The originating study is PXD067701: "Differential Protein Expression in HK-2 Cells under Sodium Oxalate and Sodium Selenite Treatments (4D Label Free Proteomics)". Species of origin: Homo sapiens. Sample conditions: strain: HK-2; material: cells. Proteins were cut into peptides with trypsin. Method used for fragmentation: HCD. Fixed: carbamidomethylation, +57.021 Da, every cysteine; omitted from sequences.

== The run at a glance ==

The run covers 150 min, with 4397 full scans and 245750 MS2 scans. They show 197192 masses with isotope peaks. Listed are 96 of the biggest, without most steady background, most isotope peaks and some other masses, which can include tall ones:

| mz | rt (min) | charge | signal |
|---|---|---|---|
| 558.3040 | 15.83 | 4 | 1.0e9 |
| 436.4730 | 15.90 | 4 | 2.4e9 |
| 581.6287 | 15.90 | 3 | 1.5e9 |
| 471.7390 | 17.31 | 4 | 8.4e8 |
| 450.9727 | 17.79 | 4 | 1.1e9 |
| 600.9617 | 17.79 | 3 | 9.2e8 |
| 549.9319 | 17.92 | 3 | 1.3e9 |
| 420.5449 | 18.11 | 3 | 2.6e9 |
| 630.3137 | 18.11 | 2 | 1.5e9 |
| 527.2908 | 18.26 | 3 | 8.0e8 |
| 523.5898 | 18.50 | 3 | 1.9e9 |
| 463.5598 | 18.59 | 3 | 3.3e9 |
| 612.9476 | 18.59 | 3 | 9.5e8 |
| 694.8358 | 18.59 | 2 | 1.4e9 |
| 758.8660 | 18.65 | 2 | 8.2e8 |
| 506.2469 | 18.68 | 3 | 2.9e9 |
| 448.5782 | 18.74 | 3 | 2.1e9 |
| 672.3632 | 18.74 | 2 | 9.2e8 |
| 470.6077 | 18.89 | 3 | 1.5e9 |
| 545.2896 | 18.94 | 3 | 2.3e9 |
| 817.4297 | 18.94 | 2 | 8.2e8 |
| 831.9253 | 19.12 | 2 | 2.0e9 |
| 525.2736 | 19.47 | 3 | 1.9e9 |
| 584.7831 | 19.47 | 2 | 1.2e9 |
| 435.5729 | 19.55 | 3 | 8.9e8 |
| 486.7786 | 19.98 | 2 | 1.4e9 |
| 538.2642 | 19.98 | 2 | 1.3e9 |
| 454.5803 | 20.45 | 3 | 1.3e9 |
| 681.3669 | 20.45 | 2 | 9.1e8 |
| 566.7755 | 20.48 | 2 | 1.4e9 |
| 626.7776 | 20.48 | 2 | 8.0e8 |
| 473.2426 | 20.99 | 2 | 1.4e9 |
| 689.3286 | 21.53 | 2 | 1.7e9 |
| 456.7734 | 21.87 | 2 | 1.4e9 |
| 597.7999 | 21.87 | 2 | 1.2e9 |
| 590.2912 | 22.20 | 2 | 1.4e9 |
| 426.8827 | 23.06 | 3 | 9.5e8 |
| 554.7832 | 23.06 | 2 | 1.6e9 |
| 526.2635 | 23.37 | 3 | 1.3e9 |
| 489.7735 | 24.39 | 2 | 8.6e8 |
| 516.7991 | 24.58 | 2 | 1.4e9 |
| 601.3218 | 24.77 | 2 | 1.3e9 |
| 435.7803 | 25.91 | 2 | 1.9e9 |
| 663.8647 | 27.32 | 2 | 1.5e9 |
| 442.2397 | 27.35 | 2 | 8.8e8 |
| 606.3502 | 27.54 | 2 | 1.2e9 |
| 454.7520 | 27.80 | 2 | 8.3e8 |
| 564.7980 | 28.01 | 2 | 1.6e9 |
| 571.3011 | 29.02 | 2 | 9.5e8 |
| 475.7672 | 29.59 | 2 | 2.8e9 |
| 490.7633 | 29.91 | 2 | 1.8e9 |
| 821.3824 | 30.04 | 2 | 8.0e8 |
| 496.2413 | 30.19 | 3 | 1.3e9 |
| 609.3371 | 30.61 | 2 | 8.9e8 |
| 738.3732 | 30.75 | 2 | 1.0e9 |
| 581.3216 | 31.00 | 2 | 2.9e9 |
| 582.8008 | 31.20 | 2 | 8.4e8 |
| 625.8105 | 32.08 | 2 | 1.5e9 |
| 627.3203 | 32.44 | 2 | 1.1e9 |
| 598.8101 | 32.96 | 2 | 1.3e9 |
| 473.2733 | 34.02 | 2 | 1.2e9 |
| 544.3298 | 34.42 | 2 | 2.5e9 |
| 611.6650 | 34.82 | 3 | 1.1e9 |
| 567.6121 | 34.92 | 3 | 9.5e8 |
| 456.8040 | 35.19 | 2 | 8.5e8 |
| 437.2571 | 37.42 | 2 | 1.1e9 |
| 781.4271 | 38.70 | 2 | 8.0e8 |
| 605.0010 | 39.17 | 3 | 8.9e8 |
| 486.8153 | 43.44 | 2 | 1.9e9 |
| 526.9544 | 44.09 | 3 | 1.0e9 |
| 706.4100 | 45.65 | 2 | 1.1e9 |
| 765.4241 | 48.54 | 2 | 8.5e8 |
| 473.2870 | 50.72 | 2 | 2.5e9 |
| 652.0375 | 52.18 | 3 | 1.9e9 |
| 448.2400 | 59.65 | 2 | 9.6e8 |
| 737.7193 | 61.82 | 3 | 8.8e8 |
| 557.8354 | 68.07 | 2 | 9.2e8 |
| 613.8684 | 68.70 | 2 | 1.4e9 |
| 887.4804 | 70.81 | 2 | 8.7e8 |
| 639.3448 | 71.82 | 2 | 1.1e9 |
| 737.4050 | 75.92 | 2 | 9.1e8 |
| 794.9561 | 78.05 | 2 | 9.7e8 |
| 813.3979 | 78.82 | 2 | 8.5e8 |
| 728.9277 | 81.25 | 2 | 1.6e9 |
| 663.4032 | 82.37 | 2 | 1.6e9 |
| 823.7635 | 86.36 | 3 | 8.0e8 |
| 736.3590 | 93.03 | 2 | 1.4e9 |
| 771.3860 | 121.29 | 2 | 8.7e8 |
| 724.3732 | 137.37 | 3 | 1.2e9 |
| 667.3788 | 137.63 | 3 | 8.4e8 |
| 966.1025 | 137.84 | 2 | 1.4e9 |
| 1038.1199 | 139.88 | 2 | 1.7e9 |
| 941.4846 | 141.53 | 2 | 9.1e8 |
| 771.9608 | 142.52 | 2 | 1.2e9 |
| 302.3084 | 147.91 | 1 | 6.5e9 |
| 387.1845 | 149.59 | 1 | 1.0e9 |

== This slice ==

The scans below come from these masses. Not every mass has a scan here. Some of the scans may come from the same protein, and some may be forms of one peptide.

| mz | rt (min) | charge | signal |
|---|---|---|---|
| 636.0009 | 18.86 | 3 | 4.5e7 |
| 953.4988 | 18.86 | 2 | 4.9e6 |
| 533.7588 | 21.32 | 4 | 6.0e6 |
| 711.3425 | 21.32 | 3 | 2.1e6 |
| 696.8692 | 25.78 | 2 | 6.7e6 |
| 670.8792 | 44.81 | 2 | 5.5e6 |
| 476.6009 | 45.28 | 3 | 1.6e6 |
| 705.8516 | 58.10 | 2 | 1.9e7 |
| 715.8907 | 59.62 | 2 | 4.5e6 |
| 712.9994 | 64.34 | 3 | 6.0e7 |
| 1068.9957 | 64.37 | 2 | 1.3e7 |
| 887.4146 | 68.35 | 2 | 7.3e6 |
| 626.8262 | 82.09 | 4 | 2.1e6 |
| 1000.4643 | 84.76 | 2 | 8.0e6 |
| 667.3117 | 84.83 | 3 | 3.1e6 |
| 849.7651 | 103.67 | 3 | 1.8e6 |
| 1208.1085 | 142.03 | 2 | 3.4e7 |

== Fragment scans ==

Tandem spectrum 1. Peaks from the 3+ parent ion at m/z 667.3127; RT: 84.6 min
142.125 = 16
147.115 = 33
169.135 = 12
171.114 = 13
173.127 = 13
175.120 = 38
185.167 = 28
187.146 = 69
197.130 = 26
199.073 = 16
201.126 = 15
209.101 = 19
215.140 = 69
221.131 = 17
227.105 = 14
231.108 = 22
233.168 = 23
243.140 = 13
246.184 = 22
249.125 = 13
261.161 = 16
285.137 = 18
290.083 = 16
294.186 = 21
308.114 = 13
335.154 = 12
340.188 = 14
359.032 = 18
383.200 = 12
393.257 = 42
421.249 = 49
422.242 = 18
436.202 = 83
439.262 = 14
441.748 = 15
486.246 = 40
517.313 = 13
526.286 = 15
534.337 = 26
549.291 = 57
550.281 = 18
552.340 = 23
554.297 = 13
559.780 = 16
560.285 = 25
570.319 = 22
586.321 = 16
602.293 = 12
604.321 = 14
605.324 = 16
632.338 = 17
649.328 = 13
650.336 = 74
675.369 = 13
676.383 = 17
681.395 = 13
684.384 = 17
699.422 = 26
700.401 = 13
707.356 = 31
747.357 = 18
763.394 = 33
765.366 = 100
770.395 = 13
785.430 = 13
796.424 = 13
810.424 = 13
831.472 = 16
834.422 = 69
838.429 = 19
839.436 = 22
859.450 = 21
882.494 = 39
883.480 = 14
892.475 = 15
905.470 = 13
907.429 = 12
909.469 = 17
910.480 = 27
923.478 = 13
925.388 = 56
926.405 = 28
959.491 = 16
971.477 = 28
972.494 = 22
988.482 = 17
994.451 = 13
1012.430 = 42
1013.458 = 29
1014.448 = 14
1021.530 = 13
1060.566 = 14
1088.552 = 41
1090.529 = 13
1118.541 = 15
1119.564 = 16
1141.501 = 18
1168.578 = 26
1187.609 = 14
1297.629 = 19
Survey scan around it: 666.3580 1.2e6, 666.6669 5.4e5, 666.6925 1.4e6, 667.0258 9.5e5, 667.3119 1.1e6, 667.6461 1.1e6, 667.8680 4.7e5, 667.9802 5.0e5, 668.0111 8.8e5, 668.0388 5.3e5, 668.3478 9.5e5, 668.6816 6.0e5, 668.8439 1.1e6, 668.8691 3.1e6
Leading candidate: EPLVLFCESCDTLTCR, probability 0.99
Source protein: Transcription intermediary factor 1-beta (TRIM28, Q13263)
Marked peaks:
y6+	765.366
y3+	436.202
y5+	650.336
y4+	549.291
y7+	925.388
b4-H2O+	421.249
y8+	1012.430
y1+	175.120
b5-H2O+	534.337
b6+	699.422
b5+	552.340
b7+	859.450
y6-H2O+	747.357
y5-H2O+	632.338
b8+	988.482
b4+	439.262
b3+	340.188
b2+	227.105
b6-H2O+	681.395
y2+	335.154

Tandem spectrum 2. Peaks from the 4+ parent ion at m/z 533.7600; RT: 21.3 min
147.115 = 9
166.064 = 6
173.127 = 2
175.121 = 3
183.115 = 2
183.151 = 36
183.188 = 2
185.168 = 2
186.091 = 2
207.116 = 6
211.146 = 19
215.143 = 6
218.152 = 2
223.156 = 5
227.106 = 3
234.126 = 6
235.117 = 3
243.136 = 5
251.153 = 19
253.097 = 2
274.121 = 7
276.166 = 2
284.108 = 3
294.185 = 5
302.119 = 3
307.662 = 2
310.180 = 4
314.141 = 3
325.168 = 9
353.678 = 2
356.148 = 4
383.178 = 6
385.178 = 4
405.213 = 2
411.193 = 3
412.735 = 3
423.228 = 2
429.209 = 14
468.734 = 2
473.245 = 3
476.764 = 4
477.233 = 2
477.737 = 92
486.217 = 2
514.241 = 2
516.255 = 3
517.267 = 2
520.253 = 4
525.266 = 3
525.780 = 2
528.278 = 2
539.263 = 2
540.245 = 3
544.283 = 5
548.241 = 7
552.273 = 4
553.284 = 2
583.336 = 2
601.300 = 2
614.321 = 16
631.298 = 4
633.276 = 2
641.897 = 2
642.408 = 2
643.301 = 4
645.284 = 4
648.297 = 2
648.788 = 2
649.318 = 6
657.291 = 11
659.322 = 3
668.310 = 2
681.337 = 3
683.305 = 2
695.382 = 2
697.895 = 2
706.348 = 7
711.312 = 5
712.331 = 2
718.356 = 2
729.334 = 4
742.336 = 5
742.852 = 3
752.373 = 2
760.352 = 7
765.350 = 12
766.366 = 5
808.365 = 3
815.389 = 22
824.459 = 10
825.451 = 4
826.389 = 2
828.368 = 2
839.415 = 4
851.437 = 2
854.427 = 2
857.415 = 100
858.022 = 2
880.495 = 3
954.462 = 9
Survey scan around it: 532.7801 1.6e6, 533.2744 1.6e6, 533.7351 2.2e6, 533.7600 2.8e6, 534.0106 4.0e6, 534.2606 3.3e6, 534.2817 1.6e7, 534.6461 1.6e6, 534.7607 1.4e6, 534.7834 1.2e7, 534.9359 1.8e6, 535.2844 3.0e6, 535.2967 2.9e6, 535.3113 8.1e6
Leading candidate: SFNHFDKDHGGALGPEEFK, probability 0.99
Source protein: Alpha-actinin-4 (ACTN4, O43707)
Marked peaks:
y15-NH3++	815.389
b12++	657.291
y5++	325.168
y1+	147.115
y6+	706.348
a2+	207.116
y5+	649.318
y2+	294.185
b14++	742.336
y4+	552.273
b5+	633.276
y3-H2O+	405.213
b12-H2O++	648.297
y3+	423.228
b12-NH3++	648.788
b4+	486.217
y6++	353.678

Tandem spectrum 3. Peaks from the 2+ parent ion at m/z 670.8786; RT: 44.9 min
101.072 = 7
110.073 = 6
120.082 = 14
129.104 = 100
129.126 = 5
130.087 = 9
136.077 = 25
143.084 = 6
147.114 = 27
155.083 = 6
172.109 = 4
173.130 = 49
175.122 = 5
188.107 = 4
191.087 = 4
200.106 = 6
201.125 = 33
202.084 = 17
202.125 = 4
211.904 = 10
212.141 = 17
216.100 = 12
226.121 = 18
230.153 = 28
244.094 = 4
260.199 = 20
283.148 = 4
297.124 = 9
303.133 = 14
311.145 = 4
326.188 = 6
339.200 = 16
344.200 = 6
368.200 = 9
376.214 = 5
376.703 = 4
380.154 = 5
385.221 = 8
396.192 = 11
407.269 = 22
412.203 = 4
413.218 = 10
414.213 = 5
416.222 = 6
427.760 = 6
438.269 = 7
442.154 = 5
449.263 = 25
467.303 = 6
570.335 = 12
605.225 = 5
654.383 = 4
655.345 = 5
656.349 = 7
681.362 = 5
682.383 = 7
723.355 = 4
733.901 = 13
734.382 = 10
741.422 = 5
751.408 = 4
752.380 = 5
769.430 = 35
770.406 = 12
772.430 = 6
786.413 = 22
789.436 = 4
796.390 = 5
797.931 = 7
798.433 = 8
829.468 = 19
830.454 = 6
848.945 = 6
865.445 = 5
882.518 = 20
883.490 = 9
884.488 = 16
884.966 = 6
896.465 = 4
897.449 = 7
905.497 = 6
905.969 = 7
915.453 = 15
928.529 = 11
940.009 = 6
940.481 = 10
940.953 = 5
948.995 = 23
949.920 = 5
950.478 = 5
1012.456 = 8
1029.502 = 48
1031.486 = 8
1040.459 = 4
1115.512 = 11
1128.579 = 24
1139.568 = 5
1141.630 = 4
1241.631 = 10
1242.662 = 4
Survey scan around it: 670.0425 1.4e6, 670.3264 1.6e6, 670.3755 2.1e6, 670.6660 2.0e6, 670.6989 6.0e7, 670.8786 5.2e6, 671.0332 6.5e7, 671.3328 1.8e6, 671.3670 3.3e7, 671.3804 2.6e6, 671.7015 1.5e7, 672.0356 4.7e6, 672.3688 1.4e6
Leading candidate: QANVVGPWIQTK, probability 0.70
Source protein: Alpha-actinin-4 (ACTN4, O43707), if the peptide is right
Marked peaks:
y1-H2O+	129.104
y2-H2O+	230.153
y1+	147.114
y7+	829.468
b4-NH3+	396.192
y8+	928.529
b4+	413.218
y1-NH3+	130.087
b3-NH3+	297.124
a4+	385.221
a1+	101.072
y6+	772.430
b2+	200.106
y3+	376.214
y10+	1141.630
a2+	172.109

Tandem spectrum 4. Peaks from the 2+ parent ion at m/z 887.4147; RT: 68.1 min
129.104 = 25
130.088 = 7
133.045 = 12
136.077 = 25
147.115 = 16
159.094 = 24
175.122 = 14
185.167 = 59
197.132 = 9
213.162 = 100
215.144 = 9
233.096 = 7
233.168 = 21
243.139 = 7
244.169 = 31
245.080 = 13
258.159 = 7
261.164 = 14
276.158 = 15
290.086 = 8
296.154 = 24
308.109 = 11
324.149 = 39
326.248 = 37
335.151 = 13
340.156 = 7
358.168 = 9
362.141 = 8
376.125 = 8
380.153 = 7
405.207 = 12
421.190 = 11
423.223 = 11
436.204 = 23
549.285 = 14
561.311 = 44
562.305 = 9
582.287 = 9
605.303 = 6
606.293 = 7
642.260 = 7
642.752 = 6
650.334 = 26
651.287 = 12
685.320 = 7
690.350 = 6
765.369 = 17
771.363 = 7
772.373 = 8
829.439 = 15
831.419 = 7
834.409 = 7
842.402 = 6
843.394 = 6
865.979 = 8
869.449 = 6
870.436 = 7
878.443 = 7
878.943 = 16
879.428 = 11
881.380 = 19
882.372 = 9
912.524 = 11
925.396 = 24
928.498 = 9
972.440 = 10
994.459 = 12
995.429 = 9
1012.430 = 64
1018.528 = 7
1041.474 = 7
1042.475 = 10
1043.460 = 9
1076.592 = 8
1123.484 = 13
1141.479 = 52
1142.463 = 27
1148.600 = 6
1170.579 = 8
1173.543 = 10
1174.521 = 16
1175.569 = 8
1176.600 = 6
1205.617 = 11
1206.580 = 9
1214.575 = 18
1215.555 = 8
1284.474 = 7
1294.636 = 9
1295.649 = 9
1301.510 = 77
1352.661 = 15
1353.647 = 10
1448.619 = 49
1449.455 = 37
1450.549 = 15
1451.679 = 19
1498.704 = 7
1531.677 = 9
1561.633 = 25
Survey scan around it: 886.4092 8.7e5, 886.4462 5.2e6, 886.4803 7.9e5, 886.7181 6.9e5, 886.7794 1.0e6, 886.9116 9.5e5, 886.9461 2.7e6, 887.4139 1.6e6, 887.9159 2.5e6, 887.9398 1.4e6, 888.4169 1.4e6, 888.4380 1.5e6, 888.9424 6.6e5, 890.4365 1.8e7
Relative to scan 1, the neutral mass is about 226.10 Da lighter. Shared peaks include scan 1's y1+, y2+, y3+, y4+, y5+, y6+, y7+ and y8+. Moved by the same mass: that scan's b4+ to 213.162 (b2+ here), b5+ to 326.248 (b3+ here).
Leading candidate: LVLFCESCDTLTCR, probability 0.99
Source protein: Transcription intermediary factor 1-beta (TRIM28, Q13263)
Marked peaks:
b2+	213.162
y10+	1301.510
y8+	1012.430
a2+	185.167
y9+	1141.479
b3+	326.248
y5+	650.334
y7+	925.396
y3+	436.204
y6+	765.369
y1+	175.122
y4+	549.285
y2+	335.151
y9-H2O+	1123.484
immonium C(cam)	133.045
b7-H2O+	831.419
y10-NH3+	1284.474
y10-H2O++	642.260
y10-NH3++	642.752

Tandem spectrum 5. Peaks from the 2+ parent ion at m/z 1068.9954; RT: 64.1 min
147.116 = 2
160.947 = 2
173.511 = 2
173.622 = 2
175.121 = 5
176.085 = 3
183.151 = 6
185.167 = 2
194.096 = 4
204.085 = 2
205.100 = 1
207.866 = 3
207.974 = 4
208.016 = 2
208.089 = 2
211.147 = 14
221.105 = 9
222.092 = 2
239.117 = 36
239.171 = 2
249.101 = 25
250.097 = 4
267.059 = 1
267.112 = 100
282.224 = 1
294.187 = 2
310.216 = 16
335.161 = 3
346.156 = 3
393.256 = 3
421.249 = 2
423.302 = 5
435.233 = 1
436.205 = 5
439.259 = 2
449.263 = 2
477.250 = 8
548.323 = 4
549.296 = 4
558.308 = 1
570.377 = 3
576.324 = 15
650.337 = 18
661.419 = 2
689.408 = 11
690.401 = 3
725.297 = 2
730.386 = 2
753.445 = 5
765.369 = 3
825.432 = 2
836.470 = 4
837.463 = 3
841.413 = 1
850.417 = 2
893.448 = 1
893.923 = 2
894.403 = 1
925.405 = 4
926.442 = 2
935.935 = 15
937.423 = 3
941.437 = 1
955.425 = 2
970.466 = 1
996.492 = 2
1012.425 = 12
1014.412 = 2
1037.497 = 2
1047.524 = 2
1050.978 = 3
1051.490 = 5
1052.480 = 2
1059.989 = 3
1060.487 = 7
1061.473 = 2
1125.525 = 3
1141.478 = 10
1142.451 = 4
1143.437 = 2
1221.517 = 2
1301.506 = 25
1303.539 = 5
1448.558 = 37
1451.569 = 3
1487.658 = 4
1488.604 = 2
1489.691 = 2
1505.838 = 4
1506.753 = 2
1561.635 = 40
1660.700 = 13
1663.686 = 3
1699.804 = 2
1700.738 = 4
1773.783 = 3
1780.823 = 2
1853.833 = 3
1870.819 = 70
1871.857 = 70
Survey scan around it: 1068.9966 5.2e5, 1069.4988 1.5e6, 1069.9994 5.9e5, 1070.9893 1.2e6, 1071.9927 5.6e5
Against scan 1, this peptide measures about 137.06 Da heavier. Recurring here: scan 1's y1+, y3+, y4+, y5+, y6+, y7+ and y8+. Moved by the same mass: that scan's b3+ to 477.250 (b4+ here), b4+ to 576.324 (b5+ here), b5+ to 689.408 (b6+ here), b6+ to 836.470 (b7+ here), b7+ to 996.492 (b8+ here).
Leading candidate: HEPLVLFCESCDTLTCR, probability 0.99
Source protein: Transcription intermediary factor 1-beta (TRIM28, Q13263)
Marked peaks:
b2+	267.112
y15+	1870.819
y12+	1561.635
y11+	1448.558
a2+	239.117
b2-H2O+	249.101
y10+	1301.506
y5+	650.337
internal PLV	310.216
b5+	576.324
y15++	935.935
internal PL	211.147
y13+	1660.700
y8+	1012.425
b6+	689.408
y9+	1141.478
b4+	477.250
precursor-NH3++	1060.487
internal PL-CO	183.151
y1+	175.121
internal PLVL	423.302
y3+	436.205
a5+	548.323
b7+	836.470
y7+	925.405
y4+	549.296
b12+	1487.658
b9+	1125.525
y14+	1773.783
precursor-H2O++	1059.989
y6+	765.369
b3-H2O+	346.156
y15-NH3+	1853.833
b8+	996.492
internal EPLV	439.259
b5-H2O+	558.308

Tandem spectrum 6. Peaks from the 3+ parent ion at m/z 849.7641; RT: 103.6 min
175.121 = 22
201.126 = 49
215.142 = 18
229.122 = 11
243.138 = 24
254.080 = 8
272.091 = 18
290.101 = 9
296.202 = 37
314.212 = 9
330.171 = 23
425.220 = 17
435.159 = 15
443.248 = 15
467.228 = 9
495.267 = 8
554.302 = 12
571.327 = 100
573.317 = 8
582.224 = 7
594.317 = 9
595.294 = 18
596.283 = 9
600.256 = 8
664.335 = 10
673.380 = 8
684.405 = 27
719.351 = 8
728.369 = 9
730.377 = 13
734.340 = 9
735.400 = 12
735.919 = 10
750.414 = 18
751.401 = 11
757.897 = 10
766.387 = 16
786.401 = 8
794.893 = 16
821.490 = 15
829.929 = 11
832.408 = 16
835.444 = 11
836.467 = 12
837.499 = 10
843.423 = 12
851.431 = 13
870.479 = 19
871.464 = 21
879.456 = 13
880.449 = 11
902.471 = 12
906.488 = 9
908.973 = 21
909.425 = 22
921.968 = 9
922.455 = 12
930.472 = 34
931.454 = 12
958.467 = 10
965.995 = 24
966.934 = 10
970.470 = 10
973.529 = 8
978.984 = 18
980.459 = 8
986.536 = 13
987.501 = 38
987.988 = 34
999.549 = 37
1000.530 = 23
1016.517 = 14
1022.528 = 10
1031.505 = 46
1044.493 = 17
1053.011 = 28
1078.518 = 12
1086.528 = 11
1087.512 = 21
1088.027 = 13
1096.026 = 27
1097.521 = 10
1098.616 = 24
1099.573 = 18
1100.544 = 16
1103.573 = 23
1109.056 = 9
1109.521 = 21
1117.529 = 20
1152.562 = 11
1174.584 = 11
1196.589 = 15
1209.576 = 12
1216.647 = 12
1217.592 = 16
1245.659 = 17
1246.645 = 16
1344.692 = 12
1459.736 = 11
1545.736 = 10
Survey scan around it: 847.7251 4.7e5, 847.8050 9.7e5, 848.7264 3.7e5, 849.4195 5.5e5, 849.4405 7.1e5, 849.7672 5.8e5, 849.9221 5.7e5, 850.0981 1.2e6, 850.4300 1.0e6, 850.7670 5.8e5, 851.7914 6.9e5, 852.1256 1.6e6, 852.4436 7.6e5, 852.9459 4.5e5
Leading candidate: ISIEMNGTLEDQLSHLK(carb)QYER, probability 0.85
Source protein: Alpha-actinin-4 (ACTN4, O43707)
Marked peaks:
b2+	201.126
y16++	987.501
b3-H2O+	296.202
y15++	930.472
y17++	1053.011
y8+	1103.573
y1+	175.121
y18++	1117.529
y4+	595.294
y16-NH3++	978.984
y17-NH3++	1044.493
y12++	794.893
y20++	1217.592
y5+	766.387
b4+	443.248
y7+	1016.517
y11++	730.377
y6+	879.456
y13++	851.431
y10+	1344.692
y9+	1216.647
y8-NH3+	1086.528
y11+	1459.736
y10-NH3++	664.335
y15-NH3++	921.968
b3+	314.212
y3+	467.228

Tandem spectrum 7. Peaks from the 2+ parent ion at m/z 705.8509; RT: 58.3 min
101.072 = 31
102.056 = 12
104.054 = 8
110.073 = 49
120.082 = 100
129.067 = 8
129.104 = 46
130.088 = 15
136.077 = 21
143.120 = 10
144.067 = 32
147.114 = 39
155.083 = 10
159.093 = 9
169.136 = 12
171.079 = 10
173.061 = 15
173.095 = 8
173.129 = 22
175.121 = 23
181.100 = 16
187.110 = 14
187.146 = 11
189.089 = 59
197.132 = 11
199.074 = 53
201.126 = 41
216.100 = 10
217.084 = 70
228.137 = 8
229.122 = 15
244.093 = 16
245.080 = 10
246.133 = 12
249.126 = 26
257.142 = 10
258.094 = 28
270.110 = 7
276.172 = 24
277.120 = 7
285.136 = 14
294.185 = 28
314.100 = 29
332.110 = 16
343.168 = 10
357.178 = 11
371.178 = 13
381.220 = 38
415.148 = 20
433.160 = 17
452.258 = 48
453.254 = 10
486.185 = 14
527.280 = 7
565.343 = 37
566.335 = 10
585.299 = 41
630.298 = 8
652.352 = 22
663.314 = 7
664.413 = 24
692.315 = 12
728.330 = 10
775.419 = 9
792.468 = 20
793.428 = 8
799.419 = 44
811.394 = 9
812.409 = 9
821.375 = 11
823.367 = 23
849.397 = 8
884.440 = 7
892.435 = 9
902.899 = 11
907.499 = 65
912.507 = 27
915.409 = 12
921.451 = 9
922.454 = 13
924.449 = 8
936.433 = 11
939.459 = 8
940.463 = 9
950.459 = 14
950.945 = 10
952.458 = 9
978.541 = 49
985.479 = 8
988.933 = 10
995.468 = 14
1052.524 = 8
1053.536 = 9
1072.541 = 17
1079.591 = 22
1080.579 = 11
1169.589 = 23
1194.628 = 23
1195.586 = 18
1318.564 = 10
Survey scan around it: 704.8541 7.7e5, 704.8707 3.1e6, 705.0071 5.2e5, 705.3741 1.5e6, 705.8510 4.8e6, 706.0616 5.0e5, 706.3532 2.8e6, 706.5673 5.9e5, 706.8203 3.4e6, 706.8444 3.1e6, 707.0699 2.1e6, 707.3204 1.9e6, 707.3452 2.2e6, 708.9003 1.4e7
Leading candidate: DTDTADQVIASFK, probability 0.99
Source protein: Alpha-actinin-4 (ACTN4, O43707)
Marked peaks:
immonium F	120.082
b2+	217.084
y8+	907.499
a2+	189.089
b2-H2O+	199.074
y9+	978.541
y4+	452.258
y1-H2O+	129.104
y1+	147.114
y3+	381.220
y5+	565.343
immonium Q	101.072
b3-H2O+	314.100
y2+	294.185
y2-H2O+	276.172
y6+	664.413
y11+	1194.628
y10+	1079.591
b4-H2O+	415.148
y7+	792.468
b4+	433.160
b3+	332.110
y1-NH3+	130.088
b5-H2O+	486.185
internal DQV	343.168

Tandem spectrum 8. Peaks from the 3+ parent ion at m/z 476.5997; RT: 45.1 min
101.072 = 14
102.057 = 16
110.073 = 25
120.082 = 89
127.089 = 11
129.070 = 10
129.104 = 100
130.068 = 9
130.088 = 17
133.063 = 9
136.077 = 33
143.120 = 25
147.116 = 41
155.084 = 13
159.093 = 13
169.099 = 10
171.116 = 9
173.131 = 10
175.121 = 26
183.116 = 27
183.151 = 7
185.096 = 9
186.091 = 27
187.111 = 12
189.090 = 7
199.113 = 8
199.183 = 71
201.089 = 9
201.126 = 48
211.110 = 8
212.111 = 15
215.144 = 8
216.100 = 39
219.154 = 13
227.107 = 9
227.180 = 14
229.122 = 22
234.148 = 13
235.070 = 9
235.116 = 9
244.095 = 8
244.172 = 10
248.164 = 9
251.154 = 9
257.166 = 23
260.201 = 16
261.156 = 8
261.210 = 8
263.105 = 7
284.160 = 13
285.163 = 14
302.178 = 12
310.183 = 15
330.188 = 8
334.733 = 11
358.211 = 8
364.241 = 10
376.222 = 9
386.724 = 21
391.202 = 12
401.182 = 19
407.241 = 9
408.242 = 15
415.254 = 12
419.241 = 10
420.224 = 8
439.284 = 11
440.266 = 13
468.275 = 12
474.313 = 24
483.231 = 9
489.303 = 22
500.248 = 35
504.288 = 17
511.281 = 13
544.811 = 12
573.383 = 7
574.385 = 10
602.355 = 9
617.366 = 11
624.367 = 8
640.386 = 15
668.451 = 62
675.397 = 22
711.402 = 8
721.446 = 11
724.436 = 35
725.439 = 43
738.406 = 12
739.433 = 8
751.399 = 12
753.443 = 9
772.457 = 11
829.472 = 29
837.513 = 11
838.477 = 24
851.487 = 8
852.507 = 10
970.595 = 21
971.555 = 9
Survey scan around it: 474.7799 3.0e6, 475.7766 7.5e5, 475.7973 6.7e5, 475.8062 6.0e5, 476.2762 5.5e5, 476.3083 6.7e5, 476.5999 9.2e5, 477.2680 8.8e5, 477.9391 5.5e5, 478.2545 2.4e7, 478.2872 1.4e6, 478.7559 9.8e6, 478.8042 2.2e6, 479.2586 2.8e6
Leading candidate: SQANVVGPWIQTK, probability 0.99
Source protein: Alpha-actinin-4 (ACTN4, O43707)
Marked peaks:
y1-H2O+	129.104
y1+	147.116
b2+	216.100
b5+	500.248
y7+	829.472
y4+	489.303
y5+	675.397
y6++	386.724
b4+	401.182
y1-NH3+	130.088
immonium Q	101.072
immonium W	159.093
y6+	772.457
b5-NH3+	483.231
y3+	376.222
y2+	248.164
y3-H2O+	358.211

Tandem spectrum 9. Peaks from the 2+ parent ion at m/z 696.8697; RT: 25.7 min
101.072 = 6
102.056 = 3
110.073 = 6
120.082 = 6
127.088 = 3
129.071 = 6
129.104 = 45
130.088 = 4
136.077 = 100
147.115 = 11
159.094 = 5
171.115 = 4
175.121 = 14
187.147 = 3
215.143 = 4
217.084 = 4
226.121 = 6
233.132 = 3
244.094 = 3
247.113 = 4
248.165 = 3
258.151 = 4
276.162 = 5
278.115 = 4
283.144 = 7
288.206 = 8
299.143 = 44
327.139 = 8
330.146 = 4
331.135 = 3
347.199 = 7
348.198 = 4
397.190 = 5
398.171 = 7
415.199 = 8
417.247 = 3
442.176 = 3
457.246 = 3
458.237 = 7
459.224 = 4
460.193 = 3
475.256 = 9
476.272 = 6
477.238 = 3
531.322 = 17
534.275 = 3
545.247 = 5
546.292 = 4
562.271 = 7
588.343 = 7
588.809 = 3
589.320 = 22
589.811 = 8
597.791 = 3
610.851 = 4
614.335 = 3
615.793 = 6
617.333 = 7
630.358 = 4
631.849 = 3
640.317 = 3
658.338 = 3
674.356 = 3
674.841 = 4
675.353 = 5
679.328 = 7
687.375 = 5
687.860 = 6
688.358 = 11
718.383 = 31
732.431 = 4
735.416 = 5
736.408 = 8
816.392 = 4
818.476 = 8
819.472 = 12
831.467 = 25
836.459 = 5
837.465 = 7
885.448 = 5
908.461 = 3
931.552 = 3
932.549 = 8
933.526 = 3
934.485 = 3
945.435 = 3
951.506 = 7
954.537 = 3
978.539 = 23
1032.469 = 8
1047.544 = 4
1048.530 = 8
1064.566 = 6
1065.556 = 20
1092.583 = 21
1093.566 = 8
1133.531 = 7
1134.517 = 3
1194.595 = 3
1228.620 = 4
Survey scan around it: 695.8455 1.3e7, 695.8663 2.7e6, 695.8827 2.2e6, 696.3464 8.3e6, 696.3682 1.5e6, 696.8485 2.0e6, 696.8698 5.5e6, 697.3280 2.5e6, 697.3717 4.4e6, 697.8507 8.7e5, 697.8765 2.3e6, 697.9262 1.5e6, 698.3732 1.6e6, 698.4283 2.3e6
Leading candidate: GDKNFITAEELR, probability 0.99
Source protein: Alpha-actinin-4 (ACTN4, O43707)
Marked peaks:
y6+	718.383
y7+	831.467
y8+	978.539
y9+	1092.583
y1+	175.121
precursor-NH3++	688.358
b4+	415.199
y2+	288.206
b3-H2O+	283.144
b5+	562.271
b4-NH3+	398.171
y5+	617.333
immonium F	120.082
precursor-H2O++	687.860
b6+	675.353
b5-NH3+	545.247
b4-H2O+	397.190
y4+	546.292
immonium E	102.056
a5+	534.275
y3+	417.247

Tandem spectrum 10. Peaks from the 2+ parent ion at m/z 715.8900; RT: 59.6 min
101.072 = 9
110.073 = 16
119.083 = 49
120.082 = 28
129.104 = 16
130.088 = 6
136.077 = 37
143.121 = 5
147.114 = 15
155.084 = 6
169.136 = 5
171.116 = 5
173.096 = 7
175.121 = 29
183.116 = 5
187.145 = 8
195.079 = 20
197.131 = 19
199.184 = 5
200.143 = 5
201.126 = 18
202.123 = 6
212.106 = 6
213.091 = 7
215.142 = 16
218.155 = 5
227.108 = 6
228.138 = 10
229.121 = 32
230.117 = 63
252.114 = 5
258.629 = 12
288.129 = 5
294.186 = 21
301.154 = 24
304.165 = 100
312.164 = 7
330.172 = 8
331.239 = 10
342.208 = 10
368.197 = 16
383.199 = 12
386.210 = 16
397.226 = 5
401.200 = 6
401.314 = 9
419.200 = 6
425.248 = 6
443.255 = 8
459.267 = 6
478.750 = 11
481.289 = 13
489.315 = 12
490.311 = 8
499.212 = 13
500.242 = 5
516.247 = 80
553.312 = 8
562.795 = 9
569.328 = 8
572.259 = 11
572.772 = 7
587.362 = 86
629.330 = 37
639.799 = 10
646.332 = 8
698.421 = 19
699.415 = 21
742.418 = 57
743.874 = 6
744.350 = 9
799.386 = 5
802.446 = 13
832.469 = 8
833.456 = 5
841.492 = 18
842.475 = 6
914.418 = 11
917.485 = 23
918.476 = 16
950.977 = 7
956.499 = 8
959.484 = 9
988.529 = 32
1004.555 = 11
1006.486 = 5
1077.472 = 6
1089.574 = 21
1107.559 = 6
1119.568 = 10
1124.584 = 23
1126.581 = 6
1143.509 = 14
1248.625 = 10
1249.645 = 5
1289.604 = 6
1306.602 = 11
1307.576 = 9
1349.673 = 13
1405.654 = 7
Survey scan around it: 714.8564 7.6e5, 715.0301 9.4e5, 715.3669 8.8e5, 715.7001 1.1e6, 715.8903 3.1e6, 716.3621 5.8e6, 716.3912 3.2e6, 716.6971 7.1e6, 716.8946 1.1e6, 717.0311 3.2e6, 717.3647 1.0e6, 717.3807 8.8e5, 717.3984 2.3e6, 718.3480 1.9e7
Leading candidate: LDLTADSQPPVFK, probability 0.99
Source protein: Transcription intermediary factor 1-beta (TRIM28, Q13263)
Marked peaks:
y5+	587.362
b6+	629.330
b2+	229.121
y9+	988.529
immonium F	120.082
y8+	917.485
y2+	294.186
y10+	1089.574
a2+	201.126
y1-H2O+	129.104
y1+	147.114
y7+	802.446
b3+	342.208
b11-H2O+	1119.568
immonium Q	101.072
b4+	443.255
y4+	490.311
internal DLT	330.172
b4-H2O+	425.248
y1-NH3+	130.088

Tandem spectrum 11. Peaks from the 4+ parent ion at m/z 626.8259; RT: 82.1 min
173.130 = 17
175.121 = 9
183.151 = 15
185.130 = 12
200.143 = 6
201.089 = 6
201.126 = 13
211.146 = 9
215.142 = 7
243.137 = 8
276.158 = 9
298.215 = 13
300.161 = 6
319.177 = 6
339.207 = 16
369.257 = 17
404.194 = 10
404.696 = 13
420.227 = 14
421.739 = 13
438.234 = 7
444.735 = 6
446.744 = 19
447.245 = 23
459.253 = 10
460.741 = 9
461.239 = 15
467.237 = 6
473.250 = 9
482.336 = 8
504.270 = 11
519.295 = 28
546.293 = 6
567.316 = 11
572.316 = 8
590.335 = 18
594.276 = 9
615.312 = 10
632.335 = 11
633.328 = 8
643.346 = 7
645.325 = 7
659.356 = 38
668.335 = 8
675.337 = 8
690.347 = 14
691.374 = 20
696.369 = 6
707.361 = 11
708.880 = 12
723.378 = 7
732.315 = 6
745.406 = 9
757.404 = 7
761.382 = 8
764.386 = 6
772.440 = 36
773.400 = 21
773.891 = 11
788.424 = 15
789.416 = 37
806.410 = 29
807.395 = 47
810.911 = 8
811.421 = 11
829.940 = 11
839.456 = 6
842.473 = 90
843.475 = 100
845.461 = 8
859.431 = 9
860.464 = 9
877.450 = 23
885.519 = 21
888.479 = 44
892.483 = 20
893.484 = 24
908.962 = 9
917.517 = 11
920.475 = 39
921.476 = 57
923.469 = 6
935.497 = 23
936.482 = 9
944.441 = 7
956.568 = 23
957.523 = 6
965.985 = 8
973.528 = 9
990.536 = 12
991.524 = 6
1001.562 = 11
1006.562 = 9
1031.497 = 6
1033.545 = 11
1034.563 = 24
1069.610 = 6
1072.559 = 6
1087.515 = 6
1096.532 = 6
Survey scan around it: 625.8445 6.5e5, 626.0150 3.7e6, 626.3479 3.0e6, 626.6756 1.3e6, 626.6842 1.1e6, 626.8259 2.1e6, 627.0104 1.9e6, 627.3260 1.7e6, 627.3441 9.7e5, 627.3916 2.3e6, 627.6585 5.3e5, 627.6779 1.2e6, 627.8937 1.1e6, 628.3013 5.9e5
Against scan 6, the neutral mass is about 43.00 Da lighter. Recurring here: scan 6's b2+, y1+ and y3+. Shifted by that mass, divided by the ion's charge: scan 6's y5+ to 723.378, y7+ to 973.528, y11++ to 708.880, y12++ to 773.400, y13++ to 829.940.
Leading candidate: ISIEMNGTLEDQLSHLKQYER, probability 0.90
Source protein: Alpha-actinin-4 (ACTN4, O43707)
Marked peaks:
y12++	773.400
a2+	173.130
b2+	201.126
y11++	708.880
y13++	829.940
y1+	175.121
y7+	973.528
y15++	908.962
y16++	965.985
y5+	723.378
y18-NH3++	1087.515
y12-H2O++	764.386
y17++	1031.497
y3+	467.237

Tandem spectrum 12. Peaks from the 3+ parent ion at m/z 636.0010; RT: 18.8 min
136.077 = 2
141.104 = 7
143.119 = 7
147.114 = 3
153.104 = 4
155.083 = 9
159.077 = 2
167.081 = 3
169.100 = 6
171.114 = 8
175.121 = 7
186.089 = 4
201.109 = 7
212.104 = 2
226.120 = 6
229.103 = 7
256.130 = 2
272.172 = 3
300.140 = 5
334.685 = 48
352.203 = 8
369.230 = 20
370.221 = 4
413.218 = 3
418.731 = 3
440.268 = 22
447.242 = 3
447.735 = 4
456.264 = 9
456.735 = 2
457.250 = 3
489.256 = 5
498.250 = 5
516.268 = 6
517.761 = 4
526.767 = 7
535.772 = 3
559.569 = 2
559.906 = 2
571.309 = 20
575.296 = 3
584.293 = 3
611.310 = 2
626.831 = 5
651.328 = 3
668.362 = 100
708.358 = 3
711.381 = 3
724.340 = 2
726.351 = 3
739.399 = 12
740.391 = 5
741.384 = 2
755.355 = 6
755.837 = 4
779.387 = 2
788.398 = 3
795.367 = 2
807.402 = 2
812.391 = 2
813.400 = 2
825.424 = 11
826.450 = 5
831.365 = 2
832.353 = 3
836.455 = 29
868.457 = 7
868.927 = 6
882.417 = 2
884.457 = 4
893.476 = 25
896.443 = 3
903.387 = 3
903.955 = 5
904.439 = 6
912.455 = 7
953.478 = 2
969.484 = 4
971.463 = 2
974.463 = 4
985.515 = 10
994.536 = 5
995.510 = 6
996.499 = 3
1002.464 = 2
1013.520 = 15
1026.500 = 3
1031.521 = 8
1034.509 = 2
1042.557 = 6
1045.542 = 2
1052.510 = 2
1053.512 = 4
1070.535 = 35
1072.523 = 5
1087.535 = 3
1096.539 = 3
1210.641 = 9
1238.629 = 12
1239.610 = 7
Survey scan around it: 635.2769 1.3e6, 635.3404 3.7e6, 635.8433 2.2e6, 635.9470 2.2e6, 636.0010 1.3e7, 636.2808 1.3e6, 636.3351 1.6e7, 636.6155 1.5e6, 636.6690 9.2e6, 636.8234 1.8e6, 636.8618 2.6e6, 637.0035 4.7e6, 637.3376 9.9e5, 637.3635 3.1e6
Leading candidate: VAERPGTNSTGPAPMAPPR, probability 0.99
Source protein: Transcription intermediary factor 1-beta (TRIM28, Q13263)
Marked peaks:
y6+	668.362
y6++	334.685
b11+	1070.535
y8+	836.455
y9+	893.476
y4+	440.268
y3+	369.230
y5+	571.309
b10+	1013.520
y7+	739.399
b13+	1238.629
b8+	825.424
a10+	985.515
internal PG	155.083
b4+	456.264
y3-NH3+	352.203
b2+	171.114
internal PM-CO	201.109
internal PM	229.103
y1+	175.121
internal PA-CO	141.104
b11-H2O++	526.767
b9+	912.455
a2+	143.119
internal PA	169.100
internal GPA	226.120
b10-H2O+	995.510
y18++	903.955
y10+	994.536
y10-NH3++	489.256
internal APM	300.140
b10-H2O++	498.250
b9-H2O++	447.735
b11-NH3+	1053.512
b2-H2O+	153.104
b7+	711.381
b11++	535.772
b12-H2O++	575.296
b8++	413.218
y8++	418.731
b12++	584.293
y6-NH3+	651.328
y9++	447.242
y2+	272.172
internal PGT	256.130
b9++	456.735
b11-H2O+	1052.510
b13-NH3++	611.310
internal GT	159.077

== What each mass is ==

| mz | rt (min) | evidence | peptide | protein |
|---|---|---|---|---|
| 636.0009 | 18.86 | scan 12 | VAERPGTNSTGPAPMAPPR | TRIM28 |
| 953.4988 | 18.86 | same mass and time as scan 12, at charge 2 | VAERPGTNSTGPAPMAPPR | TRIM28 |
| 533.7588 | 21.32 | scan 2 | SFNHFDKDHGGALGPEEFK | ACTN4 |
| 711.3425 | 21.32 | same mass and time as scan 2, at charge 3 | SFNHFDKDHGGALGPEEFK | ACTN4 |
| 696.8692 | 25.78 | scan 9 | GDKNFITAEELR | ACTN4 |
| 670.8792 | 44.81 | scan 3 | QANVVGPWIQTK (uncertain) | ACTN4, if the peptide is right |
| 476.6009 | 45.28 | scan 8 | SQANVVGPWIQTK | ACTN4 |
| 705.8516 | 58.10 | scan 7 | DTDTADQVIASFK | ACTN4 |
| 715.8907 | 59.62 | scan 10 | LDLTADSQPPVFK | TRIM28 |
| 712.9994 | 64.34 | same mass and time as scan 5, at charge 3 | HEPLVLFCESCDTLTCR | TRIM28 |
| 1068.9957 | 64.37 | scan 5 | HEPLVLFCESCDTLTCR | TRIM28 |
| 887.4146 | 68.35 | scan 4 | LVLFCESCDTLTCR | TRIM28 |
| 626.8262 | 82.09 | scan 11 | ISIEMNGTLEDQLSHLKQYER | ACTN4 |
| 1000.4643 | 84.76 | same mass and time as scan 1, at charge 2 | EPLVLFCESCDTLTCR | TRIM28 |
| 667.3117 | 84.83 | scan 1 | EPLVLFCESCDTLTCR | TRIM28 |
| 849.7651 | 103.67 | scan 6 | ISIEMNGTLEDQLSHLK(carb)QYER | ACTN4 |
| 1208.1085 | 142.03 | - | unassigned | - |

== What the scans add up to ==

- Scans 1, 4, 5, 10 and 12: 5 peptides of Transcription intermediary factor 1-beta (TRIM28, Q13263). These scans cover residues 214-230, 409-427 and 495-507 of its 835 residues.
- Scans 2, 6, 7, 8, 9 and 11: 5 peptides of Alpha-actinin-4 (ACTN4, O43707). These scans cover residues 656-668, 675-695, 773-791, 841-853 and 857-868 of its 911 residues. Scan 3 may belong here too.